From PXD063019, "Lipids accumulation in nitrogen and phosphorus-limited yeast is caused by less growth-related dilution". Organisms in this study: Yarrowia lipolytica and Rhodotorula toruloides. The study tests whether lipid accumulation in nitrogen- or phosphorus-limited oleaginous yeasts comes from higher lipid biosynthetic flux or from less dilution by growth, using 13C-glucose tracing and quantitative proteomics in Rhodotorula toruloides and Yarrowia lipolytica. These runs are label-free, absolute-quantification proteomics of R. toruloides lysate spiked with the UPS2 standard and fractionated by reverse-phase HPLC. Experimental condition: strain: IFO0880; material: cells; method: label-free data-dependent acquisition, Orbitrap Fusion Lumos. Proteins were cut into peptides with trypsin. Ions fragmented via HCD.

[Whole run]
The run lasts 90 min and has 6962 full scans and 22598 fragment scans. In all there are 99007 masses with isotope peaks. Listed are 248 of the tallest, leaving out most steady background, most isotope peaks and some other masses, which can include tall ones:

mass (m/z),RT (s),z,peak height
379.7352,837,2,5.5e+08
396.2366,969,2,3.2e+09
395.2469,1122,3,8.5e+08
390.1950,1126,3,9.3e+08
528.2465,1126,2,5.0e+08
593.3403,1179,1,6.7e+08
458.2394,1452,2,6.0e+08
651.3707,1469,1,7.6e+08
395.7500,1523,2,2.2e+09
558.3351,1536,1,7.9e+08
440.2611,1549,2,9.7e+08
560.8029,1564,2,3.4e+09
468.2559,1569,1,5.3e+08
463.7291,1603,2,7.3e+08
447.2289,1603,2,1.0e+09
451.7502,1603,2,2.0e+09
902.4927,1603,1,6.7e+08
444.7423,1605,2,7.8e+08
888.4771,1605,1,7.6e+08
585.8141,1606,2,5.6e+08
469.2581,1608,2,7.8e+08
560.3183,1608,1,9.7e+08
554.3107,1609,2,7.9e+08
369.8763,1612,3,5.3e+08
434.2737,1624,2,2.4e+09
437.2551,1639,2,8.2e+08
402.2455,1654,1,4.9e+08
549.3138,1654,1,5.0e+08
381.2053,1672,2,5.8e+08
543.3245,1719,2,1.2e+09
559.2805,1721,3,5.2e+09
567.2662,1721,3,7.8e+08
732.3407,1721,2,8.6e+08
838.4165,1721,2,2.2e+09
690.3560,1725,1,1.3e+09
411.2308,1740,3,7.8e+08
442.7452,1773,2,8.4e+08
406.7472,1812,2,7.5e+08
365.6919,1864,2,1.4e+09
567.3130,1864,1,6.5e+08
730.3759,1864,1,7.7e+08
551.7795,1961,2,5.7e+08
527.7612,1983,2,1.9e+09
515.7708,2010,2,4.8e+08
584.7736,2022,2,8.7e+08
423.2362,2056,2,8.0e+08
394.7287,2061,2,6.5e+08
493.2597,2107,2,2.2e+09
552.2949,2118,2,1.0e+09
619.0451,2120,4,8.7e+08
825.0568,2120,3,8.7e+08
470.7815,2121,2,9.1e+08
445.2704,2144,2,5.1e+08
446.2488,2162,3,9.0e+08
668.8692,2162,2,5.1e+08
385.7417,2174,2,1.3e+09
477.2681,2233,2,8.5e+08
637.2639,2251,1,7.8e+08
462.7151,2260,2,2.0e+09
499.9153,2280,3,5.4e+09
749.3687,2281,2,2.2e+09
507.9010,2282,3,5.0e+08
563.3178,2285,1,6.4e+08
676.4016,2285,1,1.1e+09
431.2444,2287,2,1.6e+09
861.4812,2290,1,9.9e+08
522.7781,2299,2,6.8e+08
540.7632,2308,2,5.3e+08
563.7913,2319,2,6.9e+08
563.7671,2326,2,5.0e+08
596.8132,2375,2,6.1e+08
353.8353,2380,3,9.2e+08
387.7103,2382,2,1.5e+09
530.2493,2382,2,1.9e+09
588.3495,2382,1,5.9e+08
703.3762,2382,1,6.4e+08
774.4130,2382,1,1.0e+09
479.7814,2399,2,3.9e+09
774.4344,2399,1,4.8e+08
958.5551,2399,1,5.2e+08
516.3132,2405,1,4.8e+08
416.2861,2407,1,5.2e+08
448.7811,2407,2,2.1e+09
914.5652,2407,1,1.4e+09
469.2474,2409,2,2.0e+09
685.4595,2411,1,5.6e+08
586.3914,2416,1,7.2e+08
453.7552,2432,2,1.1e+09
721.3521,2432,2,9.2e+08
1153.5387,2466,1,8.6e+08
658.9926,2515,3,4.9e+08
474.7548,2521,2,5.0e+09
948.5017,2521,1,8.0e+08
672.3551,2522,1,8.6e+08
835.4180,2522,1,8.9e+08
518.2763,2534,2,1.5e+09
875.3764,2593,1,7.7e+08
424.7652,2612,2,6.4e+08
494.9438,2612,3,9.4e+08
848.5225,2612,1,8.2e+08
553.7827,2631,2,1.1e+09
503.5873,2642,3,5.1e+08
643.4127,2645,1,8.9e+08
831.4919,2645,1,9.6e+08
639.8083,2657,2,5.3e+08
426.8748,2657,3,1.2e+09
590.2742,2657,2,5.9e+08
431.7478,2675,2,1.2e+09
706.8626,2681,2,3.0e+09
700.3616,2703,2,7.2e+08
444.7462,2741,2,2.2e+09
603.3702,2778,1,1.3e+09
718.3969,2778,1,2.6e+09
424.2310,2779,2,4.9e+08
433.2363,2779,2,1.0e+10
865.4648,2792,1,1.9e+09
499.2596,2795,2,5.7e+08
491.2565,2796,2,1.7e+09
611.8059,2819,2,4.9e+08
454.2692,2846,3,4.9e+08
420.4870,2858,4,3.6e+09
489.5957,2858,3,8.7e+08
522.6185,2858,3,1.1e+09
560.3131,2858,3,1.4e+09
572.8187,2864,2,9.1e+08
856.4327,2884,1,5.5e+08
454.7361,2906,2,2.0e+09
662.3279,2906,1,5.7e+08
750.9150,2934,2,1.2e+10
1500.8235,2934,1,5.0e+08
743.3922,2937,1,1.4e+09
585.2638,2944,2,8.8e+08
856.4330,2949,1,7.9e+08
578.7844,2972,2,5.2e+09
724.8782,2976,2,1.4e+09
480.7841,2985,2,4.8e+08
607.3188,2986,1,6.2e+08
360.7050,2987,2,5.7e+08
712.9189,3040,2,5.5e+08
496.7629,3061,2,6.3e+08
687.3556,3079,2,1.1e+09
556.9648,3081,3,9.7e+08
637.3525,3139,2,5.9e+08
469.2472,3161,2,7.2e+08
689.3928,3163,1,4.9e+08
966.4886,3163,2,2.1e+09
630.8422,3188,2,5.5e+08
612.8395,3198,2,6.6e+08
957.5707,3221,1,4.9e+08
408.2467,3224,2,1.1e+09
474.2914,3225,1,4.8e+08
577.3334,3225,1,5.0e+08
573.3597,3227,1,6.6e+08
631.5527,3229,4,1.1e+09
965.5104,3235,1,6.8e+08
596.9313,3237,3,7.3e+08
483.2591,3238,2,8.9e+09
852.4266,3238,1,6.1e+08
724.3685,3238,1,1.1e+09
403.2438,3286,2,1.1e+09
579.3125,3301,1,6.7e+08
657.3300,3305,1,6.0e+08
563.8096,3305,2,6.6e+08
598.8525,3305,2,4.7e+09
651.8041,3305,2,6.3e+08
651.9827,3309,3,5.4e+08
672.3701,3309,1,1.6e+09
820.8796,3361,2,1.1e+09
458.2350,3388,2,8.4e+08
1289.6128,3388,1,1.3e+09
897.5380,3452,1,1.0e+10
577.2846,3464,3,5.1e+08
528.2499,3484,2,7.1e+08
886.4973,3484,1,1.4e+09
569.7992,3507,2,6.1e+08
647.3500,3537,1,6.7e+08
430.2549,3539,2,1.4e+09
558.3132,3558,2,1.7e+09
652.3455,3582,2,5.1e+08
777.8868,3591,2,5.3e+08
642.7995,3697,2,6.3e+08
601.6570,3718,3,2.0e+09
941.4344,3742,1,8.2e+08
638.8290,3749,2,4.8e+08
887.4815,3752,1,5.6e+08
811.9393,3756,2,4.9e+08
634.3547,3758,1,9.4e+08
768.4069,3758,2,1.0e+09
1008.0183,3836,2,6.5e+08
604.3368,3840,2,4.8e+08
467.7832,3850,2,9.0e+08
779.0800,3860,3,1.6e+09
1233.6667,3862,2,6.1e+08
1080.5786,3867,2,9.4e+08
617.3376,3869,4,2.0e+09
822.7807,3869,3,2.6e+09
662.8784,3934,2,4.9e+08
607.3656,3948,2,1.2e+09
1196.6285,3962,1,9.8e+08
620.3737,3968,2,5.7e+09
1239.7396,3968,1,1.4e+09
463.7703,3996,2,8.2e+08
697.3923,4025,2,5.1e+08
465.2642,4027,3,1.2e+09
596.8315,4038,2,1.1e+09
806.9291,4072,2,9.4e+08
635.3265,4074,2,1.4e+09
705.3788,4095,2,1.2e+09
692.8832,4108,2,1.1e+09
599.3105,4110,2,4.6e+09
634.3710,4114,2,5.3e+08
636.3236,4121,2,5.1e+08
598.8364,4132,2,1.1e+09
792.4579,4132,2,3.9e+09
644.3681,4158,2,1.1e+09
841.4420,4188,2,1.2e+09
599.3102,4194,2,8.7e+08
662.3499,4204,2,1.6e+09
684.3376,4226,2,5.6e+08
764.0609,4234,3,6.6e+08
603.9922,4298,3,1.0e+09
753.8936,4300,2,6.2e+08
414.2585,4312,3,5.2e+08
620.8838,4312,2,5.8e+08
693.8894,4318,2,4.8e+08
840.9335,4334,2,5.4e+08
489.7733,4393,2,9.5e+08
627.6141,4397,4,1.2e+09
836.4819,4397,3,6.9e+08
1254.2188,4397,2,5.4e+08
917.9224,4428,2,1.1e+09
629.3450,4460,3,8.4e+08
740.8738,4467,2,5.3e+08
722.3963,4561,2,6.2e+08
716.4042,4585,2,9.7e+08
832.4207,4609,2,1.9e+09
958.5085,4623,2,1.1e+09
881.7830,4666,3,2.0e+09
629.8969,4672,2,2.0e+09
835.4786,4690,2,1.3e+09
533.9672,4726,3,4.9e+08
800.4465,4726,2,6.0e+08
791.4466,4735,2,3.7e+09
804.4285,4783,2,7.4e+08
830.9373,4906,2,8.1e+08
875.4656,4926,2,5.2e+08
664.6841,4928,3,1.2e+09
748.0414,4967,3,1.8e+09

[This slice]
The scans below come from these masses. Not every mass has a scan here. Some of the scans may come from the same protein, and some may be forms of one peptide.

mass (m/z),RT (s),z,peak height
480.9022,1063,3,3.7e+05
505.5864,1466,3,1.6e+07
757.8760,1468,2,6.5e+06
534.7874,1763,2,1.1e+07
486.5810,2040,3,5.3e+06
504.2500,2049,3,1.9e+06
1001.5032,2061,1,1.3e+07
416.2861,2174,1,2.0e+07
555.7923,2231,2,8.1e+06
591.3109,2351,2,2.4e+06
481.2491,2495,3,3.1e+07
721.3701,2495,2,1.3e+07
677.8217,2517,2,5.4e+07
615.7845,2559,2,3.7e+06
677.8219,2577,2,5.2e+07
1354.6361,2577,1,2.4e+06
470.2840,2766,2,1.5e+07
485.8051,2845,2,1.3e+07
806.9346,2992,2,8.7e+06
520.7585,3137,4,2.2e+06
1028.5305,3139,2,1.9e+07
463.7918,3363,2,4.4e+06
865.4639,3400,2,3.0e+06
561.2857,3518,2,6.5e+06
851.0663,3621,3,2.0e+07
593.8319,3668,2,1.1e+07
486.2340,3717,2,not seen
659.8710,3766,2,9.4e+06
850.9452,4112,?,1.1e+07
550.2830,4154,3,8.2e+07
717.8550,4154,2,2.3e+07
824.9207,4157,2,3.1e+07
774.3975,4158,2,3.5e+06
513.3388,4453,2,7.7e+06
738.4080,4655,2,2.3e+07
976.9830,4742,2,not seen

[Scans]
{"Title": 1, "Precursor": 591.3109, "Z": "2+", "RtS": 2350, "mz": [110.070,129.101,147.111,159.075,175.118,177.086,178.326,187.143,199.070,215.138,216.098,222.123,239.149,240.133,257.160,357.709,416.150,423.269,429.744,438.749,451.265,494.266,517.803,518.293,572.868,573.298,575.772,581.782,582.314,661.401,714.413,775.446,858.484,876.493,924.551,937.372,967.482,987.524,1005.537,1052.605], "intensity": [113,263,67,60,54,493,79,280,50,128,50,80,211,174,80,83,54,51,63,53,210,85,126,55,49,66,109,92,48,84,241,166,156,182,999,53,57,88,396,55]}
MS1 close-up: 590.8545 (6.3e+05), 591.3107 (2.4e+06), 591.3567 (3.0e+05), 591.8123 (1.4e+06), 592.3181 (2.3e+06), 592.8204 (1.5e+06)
Identified fragments: 177.086: y2 +SA; 967.482: y9; 215.138: b2 +TI; 451.265: b4 +VH; 661.401: b6 +PL; 775.446: b7 +N; 876.493: b8 +T; 438.749: b8++; 1005.537: b9 +E; 159.075: y2-H2O; 858.484: b8-H2O; 429.744: b8-H2O++; 987.524: b9-H2O; 494.266: b9-H2O++; 187.143: a2; 423.269: a4; 216.098: int. NT; 110.070: imm(H)
Call: TIVHPLNTESA - secure
From: DNA mismatch repair protein MSH5 (Rt10032_c10g4342, A0A511KK81)

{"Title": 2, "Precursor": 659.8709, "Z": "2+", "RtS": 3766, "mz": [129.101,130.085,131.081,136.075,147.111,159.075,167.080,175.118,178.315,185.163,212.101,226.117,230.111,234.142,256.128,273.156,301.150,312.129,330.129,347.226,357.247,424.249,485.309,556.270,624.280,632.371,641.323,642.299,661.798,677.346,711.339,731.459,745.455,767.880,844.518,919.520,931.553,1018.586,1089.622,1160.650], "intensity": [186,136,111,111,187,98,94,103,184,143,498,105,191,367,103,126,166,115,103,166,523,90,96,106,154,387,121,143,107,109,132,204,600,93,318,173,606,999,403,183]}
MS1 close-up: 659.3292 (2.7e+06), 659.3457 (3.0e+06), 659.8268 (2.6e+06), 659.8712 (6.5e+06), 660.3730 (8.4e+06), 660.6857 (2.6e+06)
Identified fragments: 147.111: y1 +K; 357.247: y3 +PI; 485.309: y4 +Q; 632.371: y5 +F; 745.455: y6 +L; 844.518: y7 +V; 931.553: y8 +S; 1018.586: y9 +S; 1089.622: y10 +A; 1160.650: y11 +A; 159.075: b2 +AS; 230.111: b3 +A; 301.150: b4 +A; 129.101: y1-H2O; 130.085: y1-NH3; 212.101: b3-H2O; 556.270: b7-H2O; 131.081: a2; 273.156: a4; 226.117: int. QP
Call: ASAASSVLFQPIK - secure
From: NADH:flavin oxidoreductase/NADH oxidase N-terminal domain-containing protein (FGENESH: predicted gene_3.537, A0A0K3CCE2)

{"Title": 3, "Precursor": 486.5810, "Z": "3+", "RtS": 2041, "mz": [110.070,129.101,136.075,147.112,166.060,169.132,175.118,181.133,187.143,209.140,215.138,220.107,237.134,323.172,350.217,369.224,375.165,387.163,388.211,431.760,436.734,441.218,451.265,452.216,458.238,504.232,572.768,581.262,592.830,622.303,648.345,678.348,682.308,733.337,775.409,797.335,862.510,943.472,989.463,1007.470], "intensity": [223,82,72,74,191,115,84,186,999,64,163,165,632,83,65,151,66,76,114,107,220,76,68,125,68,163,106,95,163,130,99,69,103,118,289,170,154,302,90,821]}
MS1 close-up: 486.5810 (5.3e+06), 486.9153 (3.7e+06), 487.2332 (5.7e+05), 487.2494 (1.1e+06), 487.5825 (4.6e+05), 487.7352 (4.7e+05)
Identified fragments: 147.112: y1 +K; 452.216: y4 +SAM[Oxidation]; 581.262: y5 +E; 682.308: y6 +T; 797.335: y7 +N[Deamidated]; 1007.470: y9 +PL; 504.232: y9++; 572.768: y10++ +H; 622.303: y11++ +V; 215.138: b2 +TI; 451.265: b4 +VH; 129.101: y1-H2O; 733.337: y7-CH4SO; 943.472: y9-CH4SO; 989.463: y9-H2O; 187.143: a2; 209.140: int. VH-CO; 237.134: int. VH; 350.217: int. IVH; 110.070: imm(H)
Call: TIVHPLN[Deamidated]TESAM[Oxidation]K - secure
From: DNA mismatch repair protein MSH5 (Rt10032_c10g4342, A0A511KK81)

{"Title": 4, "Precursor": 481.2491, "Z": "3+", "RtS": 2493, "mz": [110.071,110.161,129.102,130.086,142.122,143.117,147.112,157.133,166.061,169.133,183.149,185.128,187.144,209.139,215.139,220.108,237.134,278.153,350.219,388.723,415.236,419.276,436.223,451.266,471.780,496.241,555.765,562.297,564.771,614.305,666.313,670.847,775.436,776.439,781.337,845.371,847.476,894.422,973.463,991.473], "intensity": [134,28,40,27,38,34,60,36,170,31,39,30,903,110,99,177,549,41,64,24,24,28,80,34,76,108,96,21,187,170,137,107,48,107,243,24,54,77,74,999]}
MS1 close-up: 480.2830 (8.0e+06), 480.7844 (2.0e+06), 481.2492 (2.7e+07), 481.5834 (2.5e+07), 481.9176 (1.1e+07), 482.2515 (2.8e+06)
Against scan 3, this peptide measures about 16.00 Da lighter. The peaks in common include that scan's b2, b4 and y1. Shifted by that mass, divided by the ion's charge: that scan's y4 to 436.223, y6 to 666.313, y7 to 781.337, y9 to 991.473, y9++ to 496.241.
Identified fragments: 147.112: y1 +K; 278.153: y2 +M; 436.223: y4 +SA; 666.313: y6 +TE; 781.337: y7 +N[Deamidated]; 894.422: y8 +L; 991.473: y9 +P; 496.241: y9++; 564.771: y10++ +H; 614.305: y11++ +V; 670.847: y12++ +I; 215.139: b2 +TI; 451.266: b4 +VH; 388.723: b7++ +PLN[Deamidated]; 129.102: y1-H2O; 130.086: y1-NH3; 973.463: y9-H2O; 555.765: y10-H2O++; 187.144: a2; 209.139: int. VH-CO; 237.134: int. VH; 350.219: int. IVH; 110.071: imm(H)
Call: TIVHPLN[Deamidated]TESAMK - secure
From: DNA mismatch repair protein MSH5 (Rt10032_c10g4342, A0A511KK81)

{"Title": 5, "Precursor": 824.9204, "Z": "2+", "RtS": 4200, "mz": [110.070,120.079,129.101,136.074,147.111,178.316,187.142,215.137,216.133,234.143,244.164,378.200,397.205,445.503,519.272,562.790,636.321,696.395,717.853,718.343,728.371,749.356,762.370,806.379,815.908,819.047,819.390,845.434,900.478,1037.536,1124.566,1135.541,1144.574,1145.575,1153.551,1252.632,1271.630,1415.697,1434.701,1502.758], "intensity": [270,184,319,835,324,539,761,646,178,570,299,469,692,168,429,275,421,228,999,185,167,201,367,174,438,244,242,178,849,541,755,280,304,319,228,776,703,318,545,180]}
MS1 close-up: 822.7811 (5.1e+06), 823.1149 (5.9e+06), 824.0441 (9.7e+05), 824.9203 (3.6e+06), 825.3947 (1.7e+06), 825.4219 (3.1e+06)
Identified fragments: 147.111: y1 +K; 234.143: y2 +S; 397.205: y3 +Y; 696.395: y6 +SLV; 900.478: y8 +GF; 1037.536: y9 +H; 519.272: y9++; 1124.566: y10 +S; 562.790: y10++; 1271.630: y11 +F; 636.321: y11++; 1434.701: y12 +Y; 717.853: y12++; 215.137: b2 +TL; 378.200: b3 +Y; 749.356: b6 +FSH; 806.379: b7 +G; 1153.551: b10 +FSL; 1252.632: b11 +V; 1415.697: b12 +Y; 129.101: y1-H2O; 216.133: y2-H2O; 1135.541: b10-H2O; 187.142: a2; 815.908: p-H2O++; 110.070: imm(H); 120.079: imm(F); 136.074: imm(Y)
Call: TLYFSHGFSLVYSK - secure
From: Ketol-acid reductoisomerase, mitochondrial (FGENESH: predicted gene_1.723, A0A0K3C8D1)

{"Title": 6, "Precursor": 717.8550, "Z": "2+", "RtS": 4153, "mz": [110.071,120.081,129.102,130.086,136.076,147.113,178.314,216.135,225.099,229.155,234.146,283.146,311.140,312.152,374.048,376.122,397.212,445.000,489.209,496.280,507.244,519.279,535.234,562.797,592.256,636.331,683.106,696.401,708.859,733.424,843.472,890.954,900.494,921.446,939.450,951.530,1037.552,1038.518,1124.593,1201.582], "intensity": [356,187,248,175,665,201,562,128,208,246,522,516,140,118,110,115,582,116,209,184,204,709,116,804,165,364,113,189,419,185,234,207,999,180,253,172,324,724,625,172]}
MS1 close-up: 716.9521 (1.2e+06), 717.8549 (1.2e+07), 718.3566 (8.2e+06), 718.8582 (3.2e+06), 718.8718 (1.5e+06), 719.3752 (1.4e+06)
Relative to scan 5, this peptide measures about 214.13 Da lighter. The peaks in common include scan 5's y2, y3, y6, y8, y9, y9++, y10++ and y11++. Moved by the same mass: scan 5's b6 to 535.234 (b4 here), b7 to 592.256 (b5 here), b11 to 1038.518 (b9 here), b12 to 1201.582 (b10 here).
Identified fragments: 147.113: y1 +K; 234.146: y2 +S; 397.212: y3 +Y; 496.280: y4 +V; 696.401: y6 +SL; 843.472: y7 +F; 900.494: y8 +G; 1037.552: y9 +H; 519.279: y9++; 1124.593: y10 +S; 562.797: y10++; 636.331: y11++ +F; 311.140: b2 +YF; 535.234: b4 +SH; 592.256: b5 +G; 939.450: b8 +FSL; 1038.518: b9 +V; 1201.582: b10 +Y; 129.102: y1-H2O; 130.086: y1-NH3; 216.135: y2-H2O; 921.446: b8-H2O; 283.146: a2; 507.244: a4; 708.859: p-H2O++; 225.099: int. SH; 110.071: imm(H); 120.081: imm(F); 136.076: imm(Y)
Call: YFSHGFSLVYSK - secure
From: Ketol-acid reductoisomerase, mitochondrial (FGENESH: predicted gene_1.723, A0A0K3C8D1)

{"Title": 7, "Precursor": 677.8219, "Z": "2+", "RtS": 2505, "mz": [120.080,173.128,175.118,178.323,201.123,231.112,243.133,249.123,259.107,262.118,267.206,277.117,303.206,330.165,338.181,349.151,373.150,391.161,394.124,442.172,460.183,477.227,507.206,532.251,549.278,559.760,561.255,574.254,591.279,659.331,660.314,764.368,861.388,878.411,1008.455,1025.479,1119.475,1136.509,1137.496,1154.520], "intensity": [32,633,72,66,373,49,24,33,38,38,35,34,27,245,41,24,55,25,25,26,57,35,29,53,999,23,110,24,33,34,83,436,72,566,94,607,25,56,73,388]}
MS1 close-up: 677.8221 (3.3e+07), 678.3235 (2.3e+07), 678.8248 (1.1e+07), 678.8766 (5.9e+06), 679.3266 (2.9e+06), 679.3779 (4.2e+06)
Identified fragments: 175.118: y1 +R; 338.181: y2 +Y; 549.278: y4 +PN; 764.368: y6 +SQ; 878.411: y7 +N; 1025.479: y8 +F; 1154.520: y9 +E; 201.123: b2 +SL; 330.165: b3 +E; 591.279: b5 +FN; 532.251: y4-NH3; 660.314: y5-NH3; 861.388: y7-NH3; 1008.455: y8-NH3; 1136.509: y9-H2O; 1137.496: y9-NH3; 574.254: b5-NH3; 173.128: a2; 243.133: int. LE; 249.123: int. EF-CO; 259.107: int. EF-H2O; 262.118: int. FN; 277.117: int. EF; 349.151: int. FNS; 373.150: int. EFN-H2O; 391.161: int. EFN; 120.080: imm(F)
Call: SLEFNSQPNYR - secure
From: Ketol-acid reductoisomerase, mitochondrial (FGENESH: predicted gene_1.723, A0A0K3C8D1) (or a close relative)

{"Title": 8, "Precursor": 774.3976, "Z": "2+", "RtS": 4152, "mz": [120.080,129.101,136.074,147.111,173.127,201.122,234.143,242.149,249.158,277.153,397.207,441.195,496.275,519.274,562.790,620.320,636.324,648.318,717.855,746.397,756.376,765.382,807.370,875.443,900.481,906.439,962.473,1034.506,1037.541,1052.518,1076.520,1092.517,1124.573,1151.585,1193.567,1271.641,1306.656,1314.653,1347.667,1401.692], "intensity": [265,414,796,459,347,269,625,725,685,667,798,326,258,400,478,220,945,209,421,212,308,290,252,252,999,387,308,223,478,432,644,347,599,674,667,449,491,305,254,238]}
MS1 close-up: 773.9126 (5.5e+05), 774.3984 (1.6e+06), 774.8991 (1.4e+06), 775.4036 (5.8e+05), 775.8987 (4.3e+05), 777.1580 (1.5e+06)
Against scan 5, the neutral mass is about 101.05 Da lighter. The two peak together, so the shorter may have broken off the longer in the ion source. Recurring here: scan 5's y8, y9, y9++, y10, y10++, y11, y11++ and y12++. Moved by the same mass: that scan's b3 to 277.153 (b2 here), b6 to 648.318 (b5 here), b10 to 1052.518 (b9 here), b11 to 1151.585 (b10 here), b12 to 1314.653 (b11 here).
Identified fragments: 147.111: y1 +K; 234.143: y2 +S; 397.207: y3 +Y; 496.275: y4 +V; 900.481: y8; 1037.541: y9 +H; 519.274: y9++; 1124.573: y10 +S; 562.790: y10++; 1271.641: y11 +F; 636.324: y11++; 717.855: y12++ +Y; 277.153: b2 +LY; 648.318: b5 +FSH; 1052.518: b9; 1151.585: b10 +V; 1314.653: b11 +Y; 1401.692: b12 +S; 129.101: y1-H2O; 1034.506: b9-H2O; 249.158: a2; 620.320: a5; 173.127: int. SL-CO; 201.122: int. SL; 120.080: imm(F); 136.074: imm(Y)
Call: LYFSHGFSLVYSK - secure
From: Ketol-acid reductoisomerase, mitochondrial (FGENESH: predicted gene_1.723, A0A0K3C8D1)

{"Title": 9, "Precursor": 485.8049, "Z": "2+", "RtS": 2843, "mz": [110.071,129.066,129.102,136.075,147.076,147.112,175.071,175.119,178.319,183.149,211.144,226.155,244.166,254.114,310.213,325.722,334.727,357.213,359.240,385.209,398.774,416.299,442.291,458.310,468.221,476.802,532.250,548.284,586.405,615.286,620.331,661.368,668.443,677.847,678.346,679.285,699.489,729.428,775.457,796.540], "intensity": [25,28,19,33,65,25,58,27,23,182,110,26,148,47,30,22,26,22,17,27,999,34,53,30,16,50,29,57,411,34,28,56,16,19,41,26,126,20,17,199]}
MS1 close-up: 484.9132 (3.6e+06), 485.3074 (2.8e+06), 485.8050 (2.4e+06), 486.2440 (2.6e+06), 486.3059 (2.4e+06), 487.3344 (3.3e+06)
Identified fragments: none made
Call: no reliable match

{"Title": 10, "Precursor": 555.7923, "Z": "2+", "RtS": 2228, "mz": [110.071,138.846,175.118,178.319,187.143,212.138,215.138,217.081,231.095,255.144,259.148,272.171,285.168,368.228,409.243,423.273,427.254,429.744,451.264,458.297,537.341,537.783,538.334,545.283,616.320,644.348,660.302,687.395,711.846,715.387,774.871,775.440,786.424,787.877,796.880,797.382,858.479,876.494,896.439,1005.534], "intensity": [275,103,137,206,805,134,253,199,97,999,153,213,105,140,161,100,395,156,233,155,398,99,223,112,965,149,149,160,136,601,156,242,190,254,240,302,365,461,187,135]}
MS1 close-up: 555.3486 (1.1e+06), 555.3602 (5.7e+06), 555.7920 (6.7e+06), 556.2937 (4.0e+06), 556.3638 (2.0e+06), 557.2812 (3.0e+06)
Relative to scan 1, the neutral mass is about 71.04 Da lighter. The peaks in common include that scan's b2, b4, b7, b8 and b9. Moved by the same mass: scan 1's y9 to 896.439 (y8 here).
Identified fragments: 797.382: y7; 896.439: y8 +V; 215.138: b2 +TI; 451.264: b4 +VH; 775.440: b7 +PLN; 876.494: b8 +T; 1005.534: b9 +E; 217.081: y2-H2O; 858.479: b8-H2O; 429.744: b8-H2O++; 187.143: a2; 423.273: a4; 110.071: imm(H)
Call: TIVHPLNTES - secure
From: DNA mismatch repair protein MSH5 (Rt10032_c10g4342, A0A511KK81)

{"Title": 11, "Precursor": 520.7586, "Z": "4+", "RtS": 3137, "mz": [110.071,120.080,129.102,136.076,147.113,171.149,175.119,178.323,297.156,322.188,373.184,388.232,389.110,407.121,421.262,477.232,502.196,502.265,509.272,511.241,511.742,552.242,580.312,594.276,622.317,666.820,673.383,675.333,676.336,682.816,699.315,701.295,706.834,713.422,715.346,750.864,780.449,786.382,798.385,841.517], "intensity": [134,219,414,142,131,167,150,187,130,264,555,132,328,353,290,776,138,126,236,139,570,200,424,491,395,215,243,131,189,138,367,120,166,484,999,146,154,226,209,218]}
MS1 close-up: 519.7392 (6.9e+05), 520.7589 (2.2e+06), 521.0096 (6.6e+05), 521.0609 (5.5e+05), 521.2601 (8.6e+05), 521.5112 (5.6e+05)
Identified fragments: 175.119: y1 +R; 388.232: y4 +AAA; 666.820: y14++; 715.346: y15++ +P; 750.864: y16++ +A; 786.382: y17++ +A; 509.272: b6; 580.312: b7 +A; 594.276: y12-NH3++; 706.834: y15-NH3++; 297.156: int. AAPG
Call: SGAPPVAAPGANPNAPDALAAAR with an aluminium ion in place of three protons (+23.958 Da) (unlocalised) - uncertain
From: FGENESH: predicted gene_16.2 protein (FGENESH: predicted gene_16.2, A0A0K3CRI9), if the peptide is right

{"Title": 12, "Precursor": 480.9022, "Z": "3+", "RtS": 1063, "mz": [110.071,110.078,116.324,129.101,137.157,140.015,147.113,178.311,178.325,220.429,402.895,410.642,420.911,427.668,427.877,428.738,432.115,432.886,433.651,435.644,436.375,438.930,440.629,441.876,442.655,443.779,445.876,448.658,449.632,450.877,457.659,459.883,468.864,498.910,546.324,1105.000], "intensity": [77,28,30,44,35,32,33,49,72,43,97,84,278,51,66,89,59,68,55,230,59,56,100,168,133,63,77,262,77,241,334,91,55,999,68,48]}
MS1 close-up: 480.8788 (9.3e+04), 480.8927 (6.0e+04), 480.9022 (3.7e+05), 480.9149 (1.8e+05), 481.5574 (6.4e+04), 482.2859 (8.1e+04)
Identified fragments: none made
Call: no peptide assigned

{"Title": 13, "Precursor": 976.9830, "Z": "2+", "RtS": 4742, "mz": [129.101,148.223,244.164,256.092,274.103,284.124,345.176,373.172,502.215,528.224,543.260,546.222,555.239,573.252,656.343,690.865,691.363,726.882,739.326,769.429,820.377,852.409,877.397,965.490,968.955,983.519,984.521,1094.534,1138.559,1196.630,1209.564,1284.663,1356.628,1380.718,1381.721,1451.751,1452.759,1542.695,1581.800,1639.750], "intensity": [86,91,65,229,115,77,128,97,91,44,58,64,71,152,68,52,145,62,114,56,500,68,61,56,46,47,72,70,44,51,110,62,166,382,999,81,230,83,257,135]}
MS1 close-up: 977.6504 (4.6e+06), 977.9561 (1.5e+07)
Identified fragments: 244.164: y2 +PK; 543.260: y4 +C[Nethylmaleimide]A; 656.343: y5 +L; 769.429: y6 +I; 983.519: y8 +DV; 1196.630: y10 +NV; 1380.718: y12 +PS; 690.865: y12++; 1451.751: y13 +A; 274.103: b3 +DTG; 373.172: b4 +V; 502.215: b5 +E; 573.252: b6 +A; 129.101: y1-H2O; 256.092: b3-H2O; 555.239: b6-H2O; 739.326: b8-H2O; 345.176: a4
Call: DTGVEAPSNVDVILC[Nethylmaleimide]APK - secure
From: Ketol-acid reductoisomerase, mitochondrial (FGENESH: predicted gene_1.723, A0A0K3C8D1)
Likely co-fragmented peptide: LSNPGEFDELLNEDAYK (2+, m/z 977.46): 852.409: y7; 965.490: y8; 1094.534: y9; 1209.564: y10; 1356.628: y11; 1542.695: y13; 1639.750: y14

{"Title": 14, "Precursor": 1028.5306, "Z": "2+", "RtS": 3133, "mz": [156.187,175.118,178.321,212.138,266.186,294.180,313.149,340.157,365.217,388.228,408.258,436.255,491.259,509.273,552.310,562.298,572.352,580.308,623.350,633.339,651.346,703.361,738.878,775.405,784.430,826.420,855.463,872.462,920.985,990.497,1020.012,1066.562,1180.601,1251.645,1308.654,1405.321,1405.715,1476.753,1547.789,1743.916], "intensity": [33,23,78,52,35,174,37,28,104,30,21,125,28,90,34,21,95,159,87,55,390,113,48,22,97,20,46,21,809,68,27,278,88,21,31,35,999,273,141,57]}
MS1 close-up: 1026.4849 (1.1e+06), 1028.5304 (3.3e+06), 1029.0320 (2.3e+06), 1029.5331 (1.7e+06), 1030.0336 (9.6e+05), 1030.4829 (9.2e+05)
Identified fragments: 175.118: y1 +R; 388.228: y4 +AAA; 572.352: y6 +AL; 784.430: y8 +PD; 855.463: y9 +A; 1066.562: y11 +PN; 1180.601: y12 +N; 1251.645: y13 +A; 1308.654: y14 +G; 1405.715: y15 +P; 703.361: y15++; 1476.753: y16 +A; 738.878: y16++; 1547.789: y17 +A; 1743.916: y19 +PV; 872.462: y19++; 920.985: y20++ +P; 313.149: b4; 509.273: b6 +PV; 580.308: b7 +A; 651.346: b8 +A; 990.497: b12; 491.259: b6-H2O; 562.298: b7-H2O; 633.339: b8-H2O; 552.310: a7; 623.350: a8; 1020.012: p-NH3++; 294.180: int. PPV; 365.217: int. APPV; 436.255: int. PPVAA
Call: SGAPPVAAPGANPNAPDALAAAR - secure
From: FGENESH: predicted gene_16.2 protein (FGENESH: predicted gene_16.2, A0A0K3CRI9)

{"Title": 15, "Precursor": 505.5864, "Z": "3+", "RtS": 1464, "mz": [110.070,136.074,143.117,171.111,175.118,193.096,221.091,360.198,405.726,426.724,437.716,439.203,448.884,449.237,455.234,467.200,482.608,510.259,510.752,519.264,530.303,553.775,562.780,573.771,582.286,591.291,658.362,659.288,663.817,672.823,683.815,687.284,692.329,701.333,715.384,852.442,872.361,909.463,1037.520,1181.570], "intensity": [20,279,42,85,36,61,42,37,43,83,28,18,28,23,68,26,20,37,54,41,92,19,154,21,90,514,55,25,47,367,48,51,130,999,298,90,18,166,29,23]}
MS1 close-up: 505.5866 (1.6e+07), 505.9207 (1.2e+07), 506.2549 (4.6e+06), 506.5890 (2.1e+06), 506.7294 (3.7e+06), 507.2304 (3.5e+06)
Identified fragments: 175.118: y1 +R; 360.198: y3 +NA; 530.303: y5 +GL; 658.362: y6 +Q; 715.384: y7 +G; 852.442: y8 +H; 426.724: y8++; 909.463: y9 +G; 455.234: y9++; 1037.520: y10 +Q; 519.264: y10++; 562.780: y11++ +S; 1181.570: y12 +G; 591.291: y12++; 672.823: y13++ +Y; 448.884: y13+++; 701.333: y14++ +G; 171.111: b2 +IG; 510.752: y10-NH3++; 553.775: y11-H2O++; 582.286: y12-H2O++; 663.817: y13-H2O++; 692.329: y14-H2O++; 143.117: a2; 193.096: int. GY-CO; 221.091: int. GY; 110.070: imm(H); 136.074: imm(Y)
Call: IGYGSQGHGQGLNAR - secure
From: Ketol-acid reductoisomerase, mitochondrial (FGENESH: predicted gene_1.723, A0A0K3C8D1)

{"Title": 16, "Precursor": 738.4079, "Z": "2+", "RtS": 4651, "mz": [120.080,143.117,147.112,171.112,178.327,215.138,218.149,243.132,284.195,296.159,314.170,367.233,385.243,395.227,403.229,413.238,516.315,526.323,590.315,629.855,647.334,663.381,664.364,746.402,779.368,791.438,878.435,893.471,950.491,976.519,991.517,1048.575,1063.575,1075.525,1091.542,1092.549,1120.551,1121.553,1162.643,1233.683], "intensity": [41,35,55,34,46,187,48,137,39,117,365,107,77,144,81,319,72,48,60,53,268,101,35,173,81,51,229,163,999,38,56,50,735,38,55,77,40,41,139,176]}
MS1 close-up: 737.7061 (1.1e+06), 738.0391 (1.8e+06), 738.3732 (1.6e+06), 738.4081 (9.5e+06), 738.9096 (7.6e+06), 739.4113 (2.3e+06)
Identified fragments: 147.112: y1 +K; 218.149: y2 +A; 590.315: y6; 647.334: y7 +G; 746.402: y8 +V; 893.471: y9 +F; 950.491: y10 +G; 1063.575: y11 +I; 1162.643: y12 +V; 1233.683: y13 +A; 243.132: b2 +EI; 314.170: b3 +A; 413.238: b4 +V; 526.323: b5 +I; 296.159: b3-H2O; 395.227: b4-H2O; 215.138: a2; 385.243: a4; 143.117: int. AV-CO; 171.112: int. AV; 284.195: int. IAV; 120.080: imm(F)
Call: EIAVIGFVGGSDLAK - secure
From: Phosphomannomutase (RHTO0S_01e17150g, A0A061ANC2)

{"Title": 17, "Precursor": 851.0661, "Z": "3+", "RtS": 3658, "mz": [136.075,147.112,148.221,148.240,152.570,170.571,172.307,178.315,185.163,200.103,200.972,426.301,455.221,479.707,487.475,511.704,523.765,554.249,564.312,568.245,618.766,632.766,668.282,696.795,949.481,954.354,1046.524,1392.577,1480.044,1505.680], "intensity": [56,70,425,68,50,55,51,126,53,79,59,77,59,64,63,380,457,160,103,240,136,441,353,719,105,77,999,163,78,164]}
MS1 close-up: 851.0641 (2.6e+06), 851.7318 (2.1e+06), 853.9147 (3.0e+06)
Identified fragments: none made
Call: no confident match

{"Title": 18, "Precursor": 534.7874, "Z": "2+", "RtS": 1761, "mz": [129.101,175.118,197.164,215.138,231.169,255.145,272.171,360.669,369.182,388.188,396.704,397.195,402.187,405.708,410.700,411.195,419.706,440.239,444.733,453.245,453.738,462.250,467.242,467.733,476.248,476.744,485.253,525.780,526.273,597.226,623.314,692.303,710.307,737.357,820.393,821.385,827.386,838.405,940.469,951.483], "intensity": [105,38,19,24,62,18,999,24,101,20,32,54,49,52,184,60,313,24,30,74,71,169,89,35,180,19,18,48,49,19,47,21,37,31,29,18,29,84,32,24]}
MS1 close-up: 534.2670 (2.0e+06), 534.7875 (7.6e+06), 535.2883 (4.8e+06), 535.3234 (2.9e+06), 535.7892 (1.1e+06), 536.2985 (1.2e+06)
Identified fragments: 231.169: y2 +LV; 827.386: y7; 940.469: y8 +I; 623.314: b5; 737.357: b6 +N; 369.182: b6++; 838.405: b7 +T; 419.706: b7++; 951.483: b8 +L; 476.248: b8++; 360.669: b6-NH3++; 820.393: b7-H2O; 821.385: b7-NH3; 410.700: b7-H2O++; 411.195: b7-NH3++; 467.242: b8-H2O++; 467.733: b8-NH3++; 525.780: p-H2O++; 526.273: p-NH3++; 215.138: int. TL
Call: KIEDHNTLV - secure
From: DNA mismatch repair protein MSH5 (Rt10032_c10g4342, A0A511KK81)

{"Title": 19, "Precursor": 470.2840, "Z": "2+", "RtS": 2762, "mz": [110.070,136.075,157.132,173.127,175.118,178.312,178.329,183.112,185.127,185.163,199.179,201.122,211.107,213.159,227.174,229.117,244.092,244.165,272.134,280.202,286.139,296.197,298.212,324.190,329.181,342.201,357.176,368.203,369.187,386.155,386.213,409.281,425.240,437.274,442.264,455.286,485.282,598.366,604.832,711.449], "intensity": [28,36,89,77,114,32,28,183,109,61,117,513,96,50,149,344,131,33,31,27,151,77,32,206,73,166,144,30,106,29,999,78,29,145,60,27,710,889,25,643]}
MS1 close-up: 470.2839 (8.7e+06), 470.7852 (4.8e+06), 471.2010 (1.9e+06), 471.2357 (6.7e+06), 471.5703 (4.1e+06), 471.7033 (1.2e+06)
Identified fragments: 175.118: y1 +R; 386.213: y3 +PN; 485.282: y4 +V; 598.366: y5 +L; 711.449: y6 +I; 229.117: b2 +EV; 342.201: b3 +I; 455.286: b4 +L; 272.134: y2-NH3; 368.203: y3-H2O; 369.187: y3-NH3; 211.107: b2-H2O; 324.190: b3-H2O; 437.274: b4-H2O; 201.122: a2; 185.163: int. VI-CO; 199.179: int. IL-CO; 213.159: int. VI; 227.174: int. IL
Call: EVILVPNR - secure
From: GRASP55/65 PDZ-like domain-domain containing protein (AAT19DRAFT_11161, A0A2S9ZXD8)

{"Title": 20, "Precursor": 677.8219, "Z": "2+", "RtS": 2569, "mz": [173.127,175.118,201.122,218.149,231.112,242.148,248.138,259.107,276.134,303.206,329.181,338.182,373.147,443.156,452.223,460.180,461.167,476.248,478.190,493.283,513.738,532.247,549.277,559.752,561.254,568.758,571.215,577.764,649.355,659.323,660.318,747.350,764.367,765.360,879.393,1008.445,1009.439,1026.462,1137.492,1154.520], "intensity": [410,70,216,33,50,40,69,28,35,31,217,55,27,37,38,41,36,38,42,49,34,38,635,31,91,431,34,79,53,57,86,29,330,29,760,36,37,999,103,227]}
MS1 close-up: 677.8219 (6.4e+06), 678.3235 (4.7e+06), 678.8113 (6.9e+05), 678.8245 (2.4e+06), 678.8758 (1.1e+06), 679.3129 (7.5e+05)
The same precursor as scan 7. Recurring here: that scan's b2, y1, y2, y4, y6 and y9.
Identified fragments: 175.118: y1 +R; 338.182: y2 +Y; 452.223: y3 +N; 549.277: y4 +P; 764.367: y6 +SQ; 1154.520: y9 +EFN; 577.764: y9++; 201.122: b2 +SL; 532.247: y4-NH3; 1008.445: y8-NH3; 1137.492: y9-NH3; 568.758: y9-H2O++; 173.127: a2; 478.190: int. EFNS
Call: SLEFNSQPNYR - secure
From: Ketol-acid reductoisomerase, mitochondrial (FGENESH: predicted gene_1.723, A0A0K3C8D1) (or a close relative)

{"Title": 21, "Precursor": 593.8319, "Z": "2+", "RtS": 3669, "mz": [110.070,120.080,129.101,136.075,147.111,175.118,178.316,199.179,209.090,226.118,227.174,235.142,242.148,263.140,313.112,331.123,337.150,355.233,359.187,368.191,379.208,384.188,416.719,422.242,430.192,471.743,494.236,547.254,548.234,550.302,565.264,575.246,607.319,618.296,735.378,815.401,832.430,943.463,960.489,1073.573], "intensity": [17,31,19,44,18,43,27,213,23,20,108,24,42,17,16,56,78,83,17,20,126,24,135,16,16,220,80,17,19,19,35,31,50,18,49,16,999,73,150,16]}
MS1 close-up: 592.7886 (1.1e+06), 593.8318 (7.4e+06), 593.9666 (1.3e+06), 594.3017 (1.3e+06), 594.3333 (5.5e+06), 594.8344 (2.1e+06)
Identified fragments: 175.118: y1 +R; 379.208: y3 +GF; 494.236: y4 +D; 607.319: y5 +L; 735.378: y6 +Q; 368.191: y6++; 832.430: y7 +P; 416.719: y7++; 960.489: y8 +Q; 1073.573: y9 +L; 227.174: b2 +LL; 355.233: b3 +Q; 359.187: y6-H2O++; 815.401: y7-NH3; 943.463: y8-NH3; 471.743: y8-H2O++; 199.179: a2; 226.118: int. QP; 242.148: int. LQ; 120.080: imm(F)
Call: LLQPQLDGFR - secure
From: Alpha/beta hydrolase family-domain containing protein (FGENESH: predicted gene_6.400, A0A0K3CGB7)

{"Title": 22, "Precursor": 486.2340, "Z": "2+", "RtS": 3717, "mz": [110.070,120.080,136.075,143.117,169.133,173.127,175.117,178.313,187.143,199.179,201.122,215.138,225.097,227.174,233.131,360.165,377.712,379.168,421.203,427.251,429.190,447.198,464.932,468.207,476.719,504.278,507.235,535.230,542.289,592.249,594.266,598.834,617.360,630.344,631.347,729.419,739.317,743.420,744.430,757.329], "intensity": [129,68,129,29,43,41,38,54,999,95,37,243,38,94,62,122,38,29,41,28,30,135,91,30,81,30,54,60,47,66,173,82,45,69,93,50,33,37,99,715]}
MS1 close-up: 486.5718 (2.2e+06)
Relative to scan 5, this peptide measures about 677.37 Da lighter. Shared peaks include scan 5's b2. Shifted by that mass, divided by the ion's charge: scan 5's y9 to 360.165 (y3 here), y10 to 447.198 (y4 here), y11 to 594.266 (y5 here), y12 to 757.329 (y6 here), y12++ to 379.168 (y6++ here).
Identified fragments: 360.165: y3 +HGF; 447.198: y4 +S; 594.266: y5 +F; 757.329: y6 +Y; 379.168: y6++; 215.138: b2 +TL; 429.190: y4-H2O; 739.317: y6-H2O; 187.143: a2; 225.097: int. SH; 535.230: int. YFSH; 110.070: imm(H); 120.080: imm(F); 136.075: imm(Y)
Call: TLYFSHGF - secure
From: Ketol-acid reductoisomerase, mitochondrial (FGENESH: predicted gene_1.723, A0A0K3C8D1)

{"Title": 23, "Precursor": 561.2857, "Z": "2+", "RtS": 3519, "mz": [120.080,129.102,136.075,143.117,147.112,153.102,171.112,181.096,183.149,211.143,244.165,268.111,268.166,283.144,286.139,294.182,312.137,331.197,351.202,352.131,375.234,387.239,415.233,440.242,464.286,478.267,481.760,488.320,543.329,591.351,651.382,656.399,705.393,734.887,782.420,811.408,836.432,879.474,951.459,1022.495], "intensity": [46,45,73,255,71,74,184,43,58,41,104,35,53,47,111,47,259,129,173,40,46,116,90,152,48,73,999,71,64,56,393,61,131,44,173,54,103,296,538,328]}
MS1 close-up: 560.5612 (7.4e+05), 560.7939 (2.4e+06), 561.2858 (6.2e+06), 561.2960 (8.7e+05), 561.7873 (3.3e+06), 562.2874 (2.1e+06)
Identified fragments: 147.112: y1 +K; 244.165: y2 +P; 331.197: y3 +S; 478.267: y4 +F; 591.351: y5 +I; 705.393: y6 +N; 836.432: y7 +M; 951.459: y8 +D; 1022.495: y9 +A; 171.112: b2 +VA; 286.139: b3 +D; 129.102: y1-H2O; 153.102: b2-H2O; 143.117: a2; 120.080: imm(F)
Call: VADMNIFSPK - secure
From: mRNA-capping enzyme subunit beta (FGENESH: predicted gene_15.21, A0A0K3CMJ2)

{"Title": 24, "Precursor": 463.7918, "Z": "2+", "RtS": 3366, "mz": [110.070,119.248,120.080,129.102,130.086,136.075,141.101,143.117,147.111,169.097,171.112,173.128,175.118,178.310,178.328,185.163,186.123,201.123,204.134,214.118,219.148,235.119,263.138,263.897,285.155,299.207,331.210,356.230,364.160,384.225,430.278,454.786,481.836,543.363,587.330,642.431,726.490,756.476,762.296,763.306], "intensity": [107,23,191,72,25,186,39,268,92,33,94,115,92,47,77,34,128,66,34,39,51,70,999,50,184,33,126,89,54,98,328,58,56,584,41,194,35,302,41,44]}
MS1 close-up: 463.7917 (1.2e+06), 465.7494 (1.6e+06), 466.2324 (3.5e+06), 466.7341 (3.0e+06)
Identified fragments: 175.118: y1 +R; 331.210: y3 +GV; 430.278: y4 +V; 543.363: y5 +I; 642.431: y6 +V; 756.476: y7 +N; 171.112: b2 +GL; 285.155: b3 +N; 384.225: b4 +V; 143.117: a2; 356.230: a4; 454.786: p-H2O++; 186.123: int. NV-CO; 214.118: int. NV
Call: GLNVIVGVR - secure
From: Ketol-acid reductoisomerase, mitochondrial (FGENESH: predicted gene_1.723, A0A0K3C8D1)

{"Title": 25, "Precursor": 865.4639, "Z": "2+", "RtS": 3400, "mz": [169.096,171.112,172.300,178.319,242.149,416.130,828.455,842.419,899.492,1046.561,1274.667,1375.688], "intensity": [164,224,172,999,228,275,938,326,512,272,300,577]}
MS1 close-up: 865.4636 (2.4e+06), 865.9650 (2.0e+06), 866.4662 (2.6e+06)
Identified fragments: 828.455: y8; 899.492: y9 +A; 1046.561: y10 +F; 1375.688: y13 +TNN; 171.112: b2 +VA; 242.149: b3 +A; 169.096: int. AP
Call: VAALTNNFAPTGTVPTR - probable
From: BY PROTMAP: gi|472585840|gb|EMS23382.1| Haloacid dehalogenase-like hydrolase [Rhodosporidium toruloides NP11] gi|647395766|emb|CDR37451.1| RHTO0S02e15016g1_1 [Rhodosporidium toruloides] (FGENESH: predicted gene_5.45, A0A0K3CA59)

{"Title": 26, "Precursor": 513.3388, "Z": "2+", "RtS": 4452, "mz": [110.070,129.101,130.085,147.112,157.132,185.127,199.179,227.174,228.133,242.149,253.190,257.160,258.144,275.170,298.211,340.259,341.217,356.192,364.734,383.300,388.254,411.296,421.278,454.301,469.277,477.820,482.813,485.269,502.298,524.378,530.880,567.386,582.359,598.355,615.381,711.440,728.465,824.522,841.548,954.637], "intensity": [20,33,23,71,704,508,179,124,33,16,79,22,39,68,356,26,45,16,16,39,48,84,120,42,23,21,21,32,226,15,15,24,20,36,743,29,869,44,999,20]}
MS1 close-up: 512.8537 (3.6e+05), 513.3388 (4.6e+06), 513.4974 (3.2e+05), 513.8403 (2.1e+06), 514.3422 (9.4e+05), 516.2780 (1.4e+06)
Identified fragments: 147.112: y1 +K; 275.170: y2 +Q; 388.254: y3 +L; 502.298: y4 +N; 615.381: y5 +L; 728.465: y6 +L; 364.734: y6++; 841.548: y7 +L; 421.278: y7++; 954.637: y8 +L; 477.820: y8++; 185.127: b2 +AL; 298.211: b3 +L; 411.296: b4 +L; 524.378: b5 +L; 129.101: y1-H2O; 130.085: y1-NH3; 257.160: y2-H2O; 258.144: y2-NH3; 485.269: y4-NH3; 598.355: y5-NH3; 711.440: y6-NH3; 824.522: y7-NH3; 157.132: a2; 383.300: a4; 199.179: int. LL-CO; 227.174: int. LL; 228.133: int. LN; 242.149: int. LQ; 340.259: int. LLL; 341.217: int. LLN; 356.192: int. NLQ; 454.301: int. LLLN; 469.277: int. LNLQ
Call: ALLLLNLQK - secure
From: FGENESH: predicted gene_16.2 protein (FGENESH: predicted gene_16.2, A0A0K3CRI9)

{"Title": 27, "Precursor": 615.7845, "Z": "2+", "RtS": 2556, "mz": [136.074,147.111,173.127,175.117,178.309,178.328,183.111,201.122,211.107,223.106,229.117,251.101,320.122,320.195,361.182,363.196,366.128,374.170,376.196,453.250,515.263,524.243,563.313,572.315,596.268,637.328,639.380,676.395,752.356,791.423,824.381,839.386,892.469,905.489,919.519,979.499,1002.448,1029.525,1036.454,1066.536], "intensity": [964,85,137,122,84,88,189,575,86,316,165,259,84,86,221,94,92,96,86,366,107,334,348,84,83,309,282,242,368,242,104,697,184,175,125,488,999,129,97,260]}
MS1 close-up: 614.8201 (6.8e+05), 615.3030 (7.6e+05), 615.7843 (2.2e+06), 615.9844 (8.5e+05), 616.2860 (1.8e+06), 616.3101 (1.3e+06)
Identified fragments: 175.117: y1 +R; 361.182: y3 +GE; 524.243: y4 +Y; 637.328: y5 +L; 752.356: y6 +D; 839.386: y7 +S; 1002.448: y8 +Y; 229.117: b2 +EV; 211.107: b2-H2O; 374.170: b3-H2O; 201.122: a2; 366.128: int. YSD; 136.074: imm(Y)
Call: EVYSDLYGER - secure
From: Ketol-acid reductoisomerase, mitochondrial (FGENESH: predicted gene_1.723, A0A0K3C8D1)
Likely co-fragmented peptide: YSSTDLSLTSR (2+, m/z 615.30): 251.101: b2; 363.196: y3; 563.313: y5; 676.395: y6; 791.423: y7; 892.469: y8; 979.499: y9; 1066.536: y10

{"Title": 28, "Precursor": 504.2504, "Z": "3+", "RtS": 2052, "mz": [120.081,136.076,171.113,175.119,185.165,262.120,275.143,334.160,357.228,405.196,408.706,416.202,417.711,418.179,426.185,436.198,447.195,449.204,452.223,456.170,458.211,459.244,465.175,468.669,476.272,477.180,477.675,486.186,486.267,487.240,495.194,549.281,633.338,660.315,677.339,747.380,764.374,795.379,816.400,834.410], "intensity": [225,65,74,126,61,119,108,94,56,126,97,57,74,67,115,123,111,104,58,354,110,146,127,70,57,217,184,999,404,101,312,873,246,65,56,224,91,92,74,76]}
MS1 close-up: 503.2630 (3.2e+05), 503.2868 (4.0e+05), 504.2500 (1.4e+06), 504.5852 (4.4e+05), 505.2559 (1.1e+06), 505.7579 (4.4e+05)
Compared with scan 7, this peptide measures about 156.10 Da heavier. Shared peaks include scan 7's y1, y4 and y6. Shifted by that mass: that scan's b2 to 357.228 (b3 here), b3 to 486.267 (b4 here), b5 to 747.380 (b6 here).
Identified fragments: 175.119: y1 +R; 452.223: y3 +NY; 549.281: y4 +P; 275.143: y4++; 677.339: y5 +Q; 764.374: y6 +S; 357.228: b3 +RSL; 486.267: b4 +E; 633.338: b5 +F; 747.380: b6 +N; 834.410: b7 +S; 417.711: b7++; 660.315: y5-NH3; 816.400: b7-H2O; 408.706: b7-H2O++; 262.120: int. FN; 120.081: imm(F); 136.076: imm(Y)
Call: RSLEFNSQPNYR - secure
From: Ketol-acid reductoisomerase, mitochondrial (FGENESH: predicted gene_1.723, A0A0K3C8D1) (or a close relative)

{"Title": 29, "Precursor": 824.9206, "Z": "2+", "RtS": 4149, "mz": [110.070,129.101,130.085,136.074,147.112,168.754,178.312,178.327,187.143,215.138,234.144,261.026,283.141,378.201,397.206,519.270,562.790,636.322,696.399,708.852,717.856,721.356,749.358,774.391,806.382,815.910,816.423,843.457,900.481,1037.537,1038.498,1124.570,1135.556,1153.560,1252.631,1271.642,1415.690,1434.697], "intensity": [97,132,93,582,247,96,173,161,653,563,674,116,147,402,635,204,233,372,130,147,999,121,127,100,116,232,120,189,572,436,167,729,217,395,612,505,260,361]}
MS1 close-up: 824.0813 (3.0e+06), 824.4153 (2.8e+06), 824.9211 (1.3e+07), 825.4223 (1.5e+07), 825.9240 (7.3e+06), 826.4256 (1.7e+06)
The same precursor as scan 5. Recurring here: scan 5's y9, y9++, y10, y10++, y11, y11++, y12 and y12++.
Identified fragments: 147.112: y1 +K; 234.144: y2 +S; 397.206: y3 +Y; 843.457: y7; 900.481: y8 +G; 1037.537: y9 +H; 519.270: y9++; 1124.570: y10 +S; 562.790: y10++; 1271.642: y11 +F; 636.322: y11++; 1434.697: y12 +Y; 717.856: y12++; 774.391: y13++ +L; 215.138: b2 +TL; 378.201: b3 +Y; 749.358: b6 +FSH; 806.382: b7 +G; 1153.560: b10 +FSL; 1252.631: b11 +V; 1415.690: b12 +Y; 129.101: y1-H2O; 130.085: y1-NH3; 708.852: y12-H2O++; 1135.556: b10-H2O; 187.143: a2; 815.910: p-H2O++; 110.070: imm(H); 136.074: imm(Y)
Call: TLYFSHGFSLVYSK - secure
From: Ketol-acid reductoisomerase, mitochondrial (FGENESH: predicted gene_1.723, A0A0K3C8D1)

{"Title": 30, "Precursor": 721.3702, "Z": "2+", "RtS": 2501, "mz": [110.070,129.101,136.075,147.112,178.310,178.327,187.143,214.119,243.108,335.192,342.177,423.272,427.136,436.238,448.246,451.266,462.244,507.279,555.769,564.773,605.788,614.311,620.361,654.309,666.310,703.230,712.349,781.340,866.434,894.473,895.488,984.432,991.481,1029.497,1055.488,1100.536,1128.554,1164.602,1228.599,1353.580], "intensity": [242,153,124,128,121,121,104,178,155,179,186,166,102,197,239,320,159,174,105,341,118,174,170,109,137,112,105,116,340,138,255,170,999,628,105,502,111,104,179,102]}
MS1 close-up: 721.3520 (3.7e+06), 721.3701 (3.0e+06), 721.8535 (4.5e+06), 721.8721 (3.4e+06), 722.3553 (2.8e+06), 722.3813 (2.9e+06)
Same neutral mass as scan 4, at another charge and at about the same time. Recurring here: scan 4's b4, y1, y6, y7, y9, y10++ and y11++.
Identified fragments: 147.112: y1 +K; 666.310: y6; 781.340: y7 +N[Deamidated]; 991.481: y9 +PL; 1128.554: y10 +H; 564.773: y10++; 614.311: y11++ +V; 451.266: b4; 1164.602: b11; 129.101: y1-H2O; 555.769: y10-H2O++; 605.788: y11-NH3++; 187.143: a2; 423.272: a4; 110.070: imm(H)
Call: TIVHPLN[Deamidated]TESAMK - secure
From: DNA mismatch repair protein MSH5 (Rt10032_c10g4342, A0A511KK81)

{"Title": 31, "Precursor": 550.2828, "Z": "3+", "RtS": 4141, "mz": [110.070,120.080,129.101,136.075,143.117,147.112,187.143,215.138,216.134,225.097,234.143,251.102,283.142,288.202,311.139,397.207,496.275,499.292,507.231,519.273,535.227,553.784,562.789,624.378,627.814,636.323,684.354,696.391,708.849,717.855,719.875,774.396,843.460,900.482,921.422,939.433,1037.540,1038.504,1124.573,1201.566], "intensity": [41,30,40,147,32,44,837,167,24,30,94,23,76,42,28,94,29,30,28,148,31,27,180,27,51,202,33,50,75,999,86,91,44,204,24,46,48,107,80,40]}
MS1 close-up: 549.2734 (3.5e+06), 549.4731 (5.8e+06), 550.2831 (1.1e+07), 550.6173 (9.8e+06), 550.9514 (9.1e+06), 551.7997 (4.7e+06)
Same neutral mass as scan 29, at another charge and at about the same time. Recurring here: scan 29's y8, y9, y9++, y10, y10++, y11++, y12++ and y13++.
Identified fragments: 147.112: y1 +K; 234.143: y2 +S; 397.207: y3 +Y; 496.275: y4 +V; 696.391: y6 +SL; 843.460: y7 +F; 900.482: y8 +G; 1037.540: y9 +H; 519.273: y9++; 1124.573: y10 +S; 562.789: y10++; 636.323: y11++ +F; 717.855: y12++ +Y; 774.396: y13++ +L; 215.138: b2 +TL; 129.101: y1-H2O; 216.134: y2-H2O; 553.784: y10-H2O++; 627.814: y11-NH3++; 708.849: y12-H2O++; 187.143: a2; 225.097: int. SH; 251.102: int. YS; 283.142: int. YF-CO; 311.139: int. YF; 535.227: int. YFSH; 110.070: imm(H); 120.080: imm(F); 136.075: imm(Y)
Call: TLYFSHGFSLVYSK - secure
From: Ketol-acid reductoisomerase, mitochondrial (FGENESH: predicted gene_1.723, A0A0K3C8D1)

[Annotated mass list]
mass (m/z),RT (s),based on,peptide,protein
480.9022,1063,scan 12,unknown,-
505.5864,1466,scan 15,IGYGSQGHGQGLNAR,"Ketol-acid reductoisomerase, mitochondrial (A0A0K3C8D1)"
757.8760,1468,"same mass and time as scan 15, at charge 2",IGYGSQGHGQGLNAR,"Ketol-acid reductoisomerase, mitochondrial (A0A0K3C8D1)"
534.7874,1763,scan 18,KIEDHNTLV,DNA mismatch repair protein MSH5 (A0A511KK81)
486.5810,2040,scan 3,TIVHPLN[Deamidated]TESAM[Oxidation]K,DNA mismatch repair protein MSH5 (A0A511KK81)
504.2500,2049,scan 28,RSLEFNSQPNYR,"Ketol-acid reductoisomerase, mitochondrial (A0A0K3C8D1) (or a close relative)"
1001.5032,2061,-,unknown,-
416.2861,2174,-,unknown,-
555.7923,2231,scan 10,TIVHPLNTES,DNA mismatch repair protein MSH5 (A0A511KK81)
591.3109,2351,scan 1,TIVHPLNTESA,DNA mismatch repair protein MSH5 (A0A511KK81)
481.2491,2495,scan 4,TIVHPLN[Deamidated]TESAMK,DNA mismatch repair protein MSH5 (A0A511KK81)
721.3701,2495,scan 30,TIVHPLN[Deamidated]TESAMK,DNA mismatch repair protein MSH5 (A0A511KK81)
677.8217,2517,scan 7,SLEFNSQPNYR,"Ketol-acid reductoisomerase, mitochondrial (A0A0K3C8D1) (or a close relative)"
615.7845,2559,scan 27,EVYSDLYGER,"Ketol-acid reductoisomerase, mitochondrial (A0A0K3C8D1)"
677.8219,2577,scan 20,SLEFNSQPNYR,"Ketol-acid reductoisomerase, mitochondrial (A0A0K3C8D1) (or a close relative)"
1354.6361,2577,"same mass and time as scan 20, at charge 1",SLEFNSQPNYR,"Ketol-acid reductoisomerase, mitochondrial (A0A0K3C8D1) (or a close relative)"
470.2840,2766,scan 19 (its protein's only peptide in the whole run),EVILVPNR,GRASP55/65 PDZ-like domain-domain containing protein (A0A2S9ZXD8) (rests on one peptide)
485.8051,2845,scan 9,unknown,-
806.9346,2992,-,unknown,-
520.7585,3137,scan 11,SGAPPVAAPGANPNAPDALAAAR with an aluminium ion in place of three protons (+23.958 Da); the site is not settled (only a guess),"FGENESH: predicted gene_16.2 protein (A0A0K3CRI9), if the peptide is right"
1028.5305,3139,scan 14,SGAPPVAAPGANPNAPDALAAAR,FGENESH: predicted gene_16.2 protein (A0A0K3CRI9)
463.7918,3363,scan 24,GLNVIVGVR,"Ketol-acid reductoisomerase, mitochondrial (A0A0K3C8D1)"
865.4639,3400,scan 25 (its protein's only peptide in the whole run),VAALTNNFAPTGTVPTR,BY PROTMAP: gi|472585840|gb|EMS23382.1| Haloacid dehalogenase-like hydrolase [Rhodosporidium toruloides NP11] gi|647395766|emb|CDR37451.1| RHTO0S02e15016g1_1 [Rhodosporidium toruloides] (A0A0K3CA59) (rests on one peptide)
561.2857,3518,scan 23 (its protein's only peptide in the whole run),VADMNIFSPK,mRNA-capping enzyme subunit beta (A0A0K3CMJ2) (rests on one peptide)
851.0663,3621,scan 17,unknown,-
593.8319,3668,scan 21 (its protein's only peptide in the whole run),LLQPQLDGFR,Alpha/beta hydrolase family-domain containing protein (A0A0K3CGB7) (rests on one peptide)
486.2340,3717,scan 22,TLYFSHGF,"Ketol-acid reductoisomerase, mitochondrial (A0A0K3C8D1)"
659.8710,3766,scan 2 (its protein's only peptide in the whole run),ASAASSVLFQPIK,NADH:flavin oxidoreductase/NADH oxidase N-terminal domain-containing protein (A0A0K3CCE2) (rests on one peptide)
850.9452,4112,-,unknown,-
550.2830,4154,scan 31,TLYFSHGFSLVYSK,"Ketol-acid reductoisomerase, mitochondrial (A0A0K3C8D1)"
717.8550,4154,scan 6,YFSHGFSLVYSK,"Ketol-acid reductoisomerase, mitochondrial (A0A0K3C8D1)"
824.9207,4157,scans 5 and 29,TLYFSHGFSLVYSK,"Ketol-acid reductoisomerase, mitochondrial (A0A0K3C8D1)"
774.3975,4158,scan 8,LYFSHGFSLVYSK,"Ketol-acid reductoisomerase, mitochondrial (A0A0K3C8D1)"
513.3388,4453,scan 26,ALLLLNLQK,FGENESH: predicted gene_16.2 protein (A0A0K3CRI9)
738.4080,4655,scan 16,EIAVIGFVGGSDLAK,Phosphomannomutase (A0A061ANC2)
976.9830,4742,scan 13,DTGVEAPSNVDVILC[Nethylmaleimide]APK,"Ketol-acid reductoisomerase, mitochondrial (A0A0K3C8D1)"

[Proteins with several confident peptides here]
- Scans 1, 3, 4, 10, 18 and 30: 4 peptides of DNA mismatch repair protein MSH5 (Rt10032_c10g4342, A0A511KK81). These scans cover residues 1019-1040 of its 1099 residues.
- Scans 5, 6, 7, 8, 13, 15, 20, 22, 24, 27, 28, 29 and 31: 10 peptides of Ketol-acid reductoisomerase, mitochondrial (FGENESH: predicted gene_1.723, A0A0K3C8D1). These scans cover residues 79-93, 96-104, 162-193, 247-256 and 350-361 of its 393 residues. 2 of the peptides could also come from a close relative.
- Scans 14 and 26: 2 peptides of FGENESH: predicted gene_16.2 protein (FGENESH: predicted gene_16.2, A0A0K3CRI9). These scans cover residues 668-676 and 813-835 of its 1834 residues. Scan 11 may belong here too.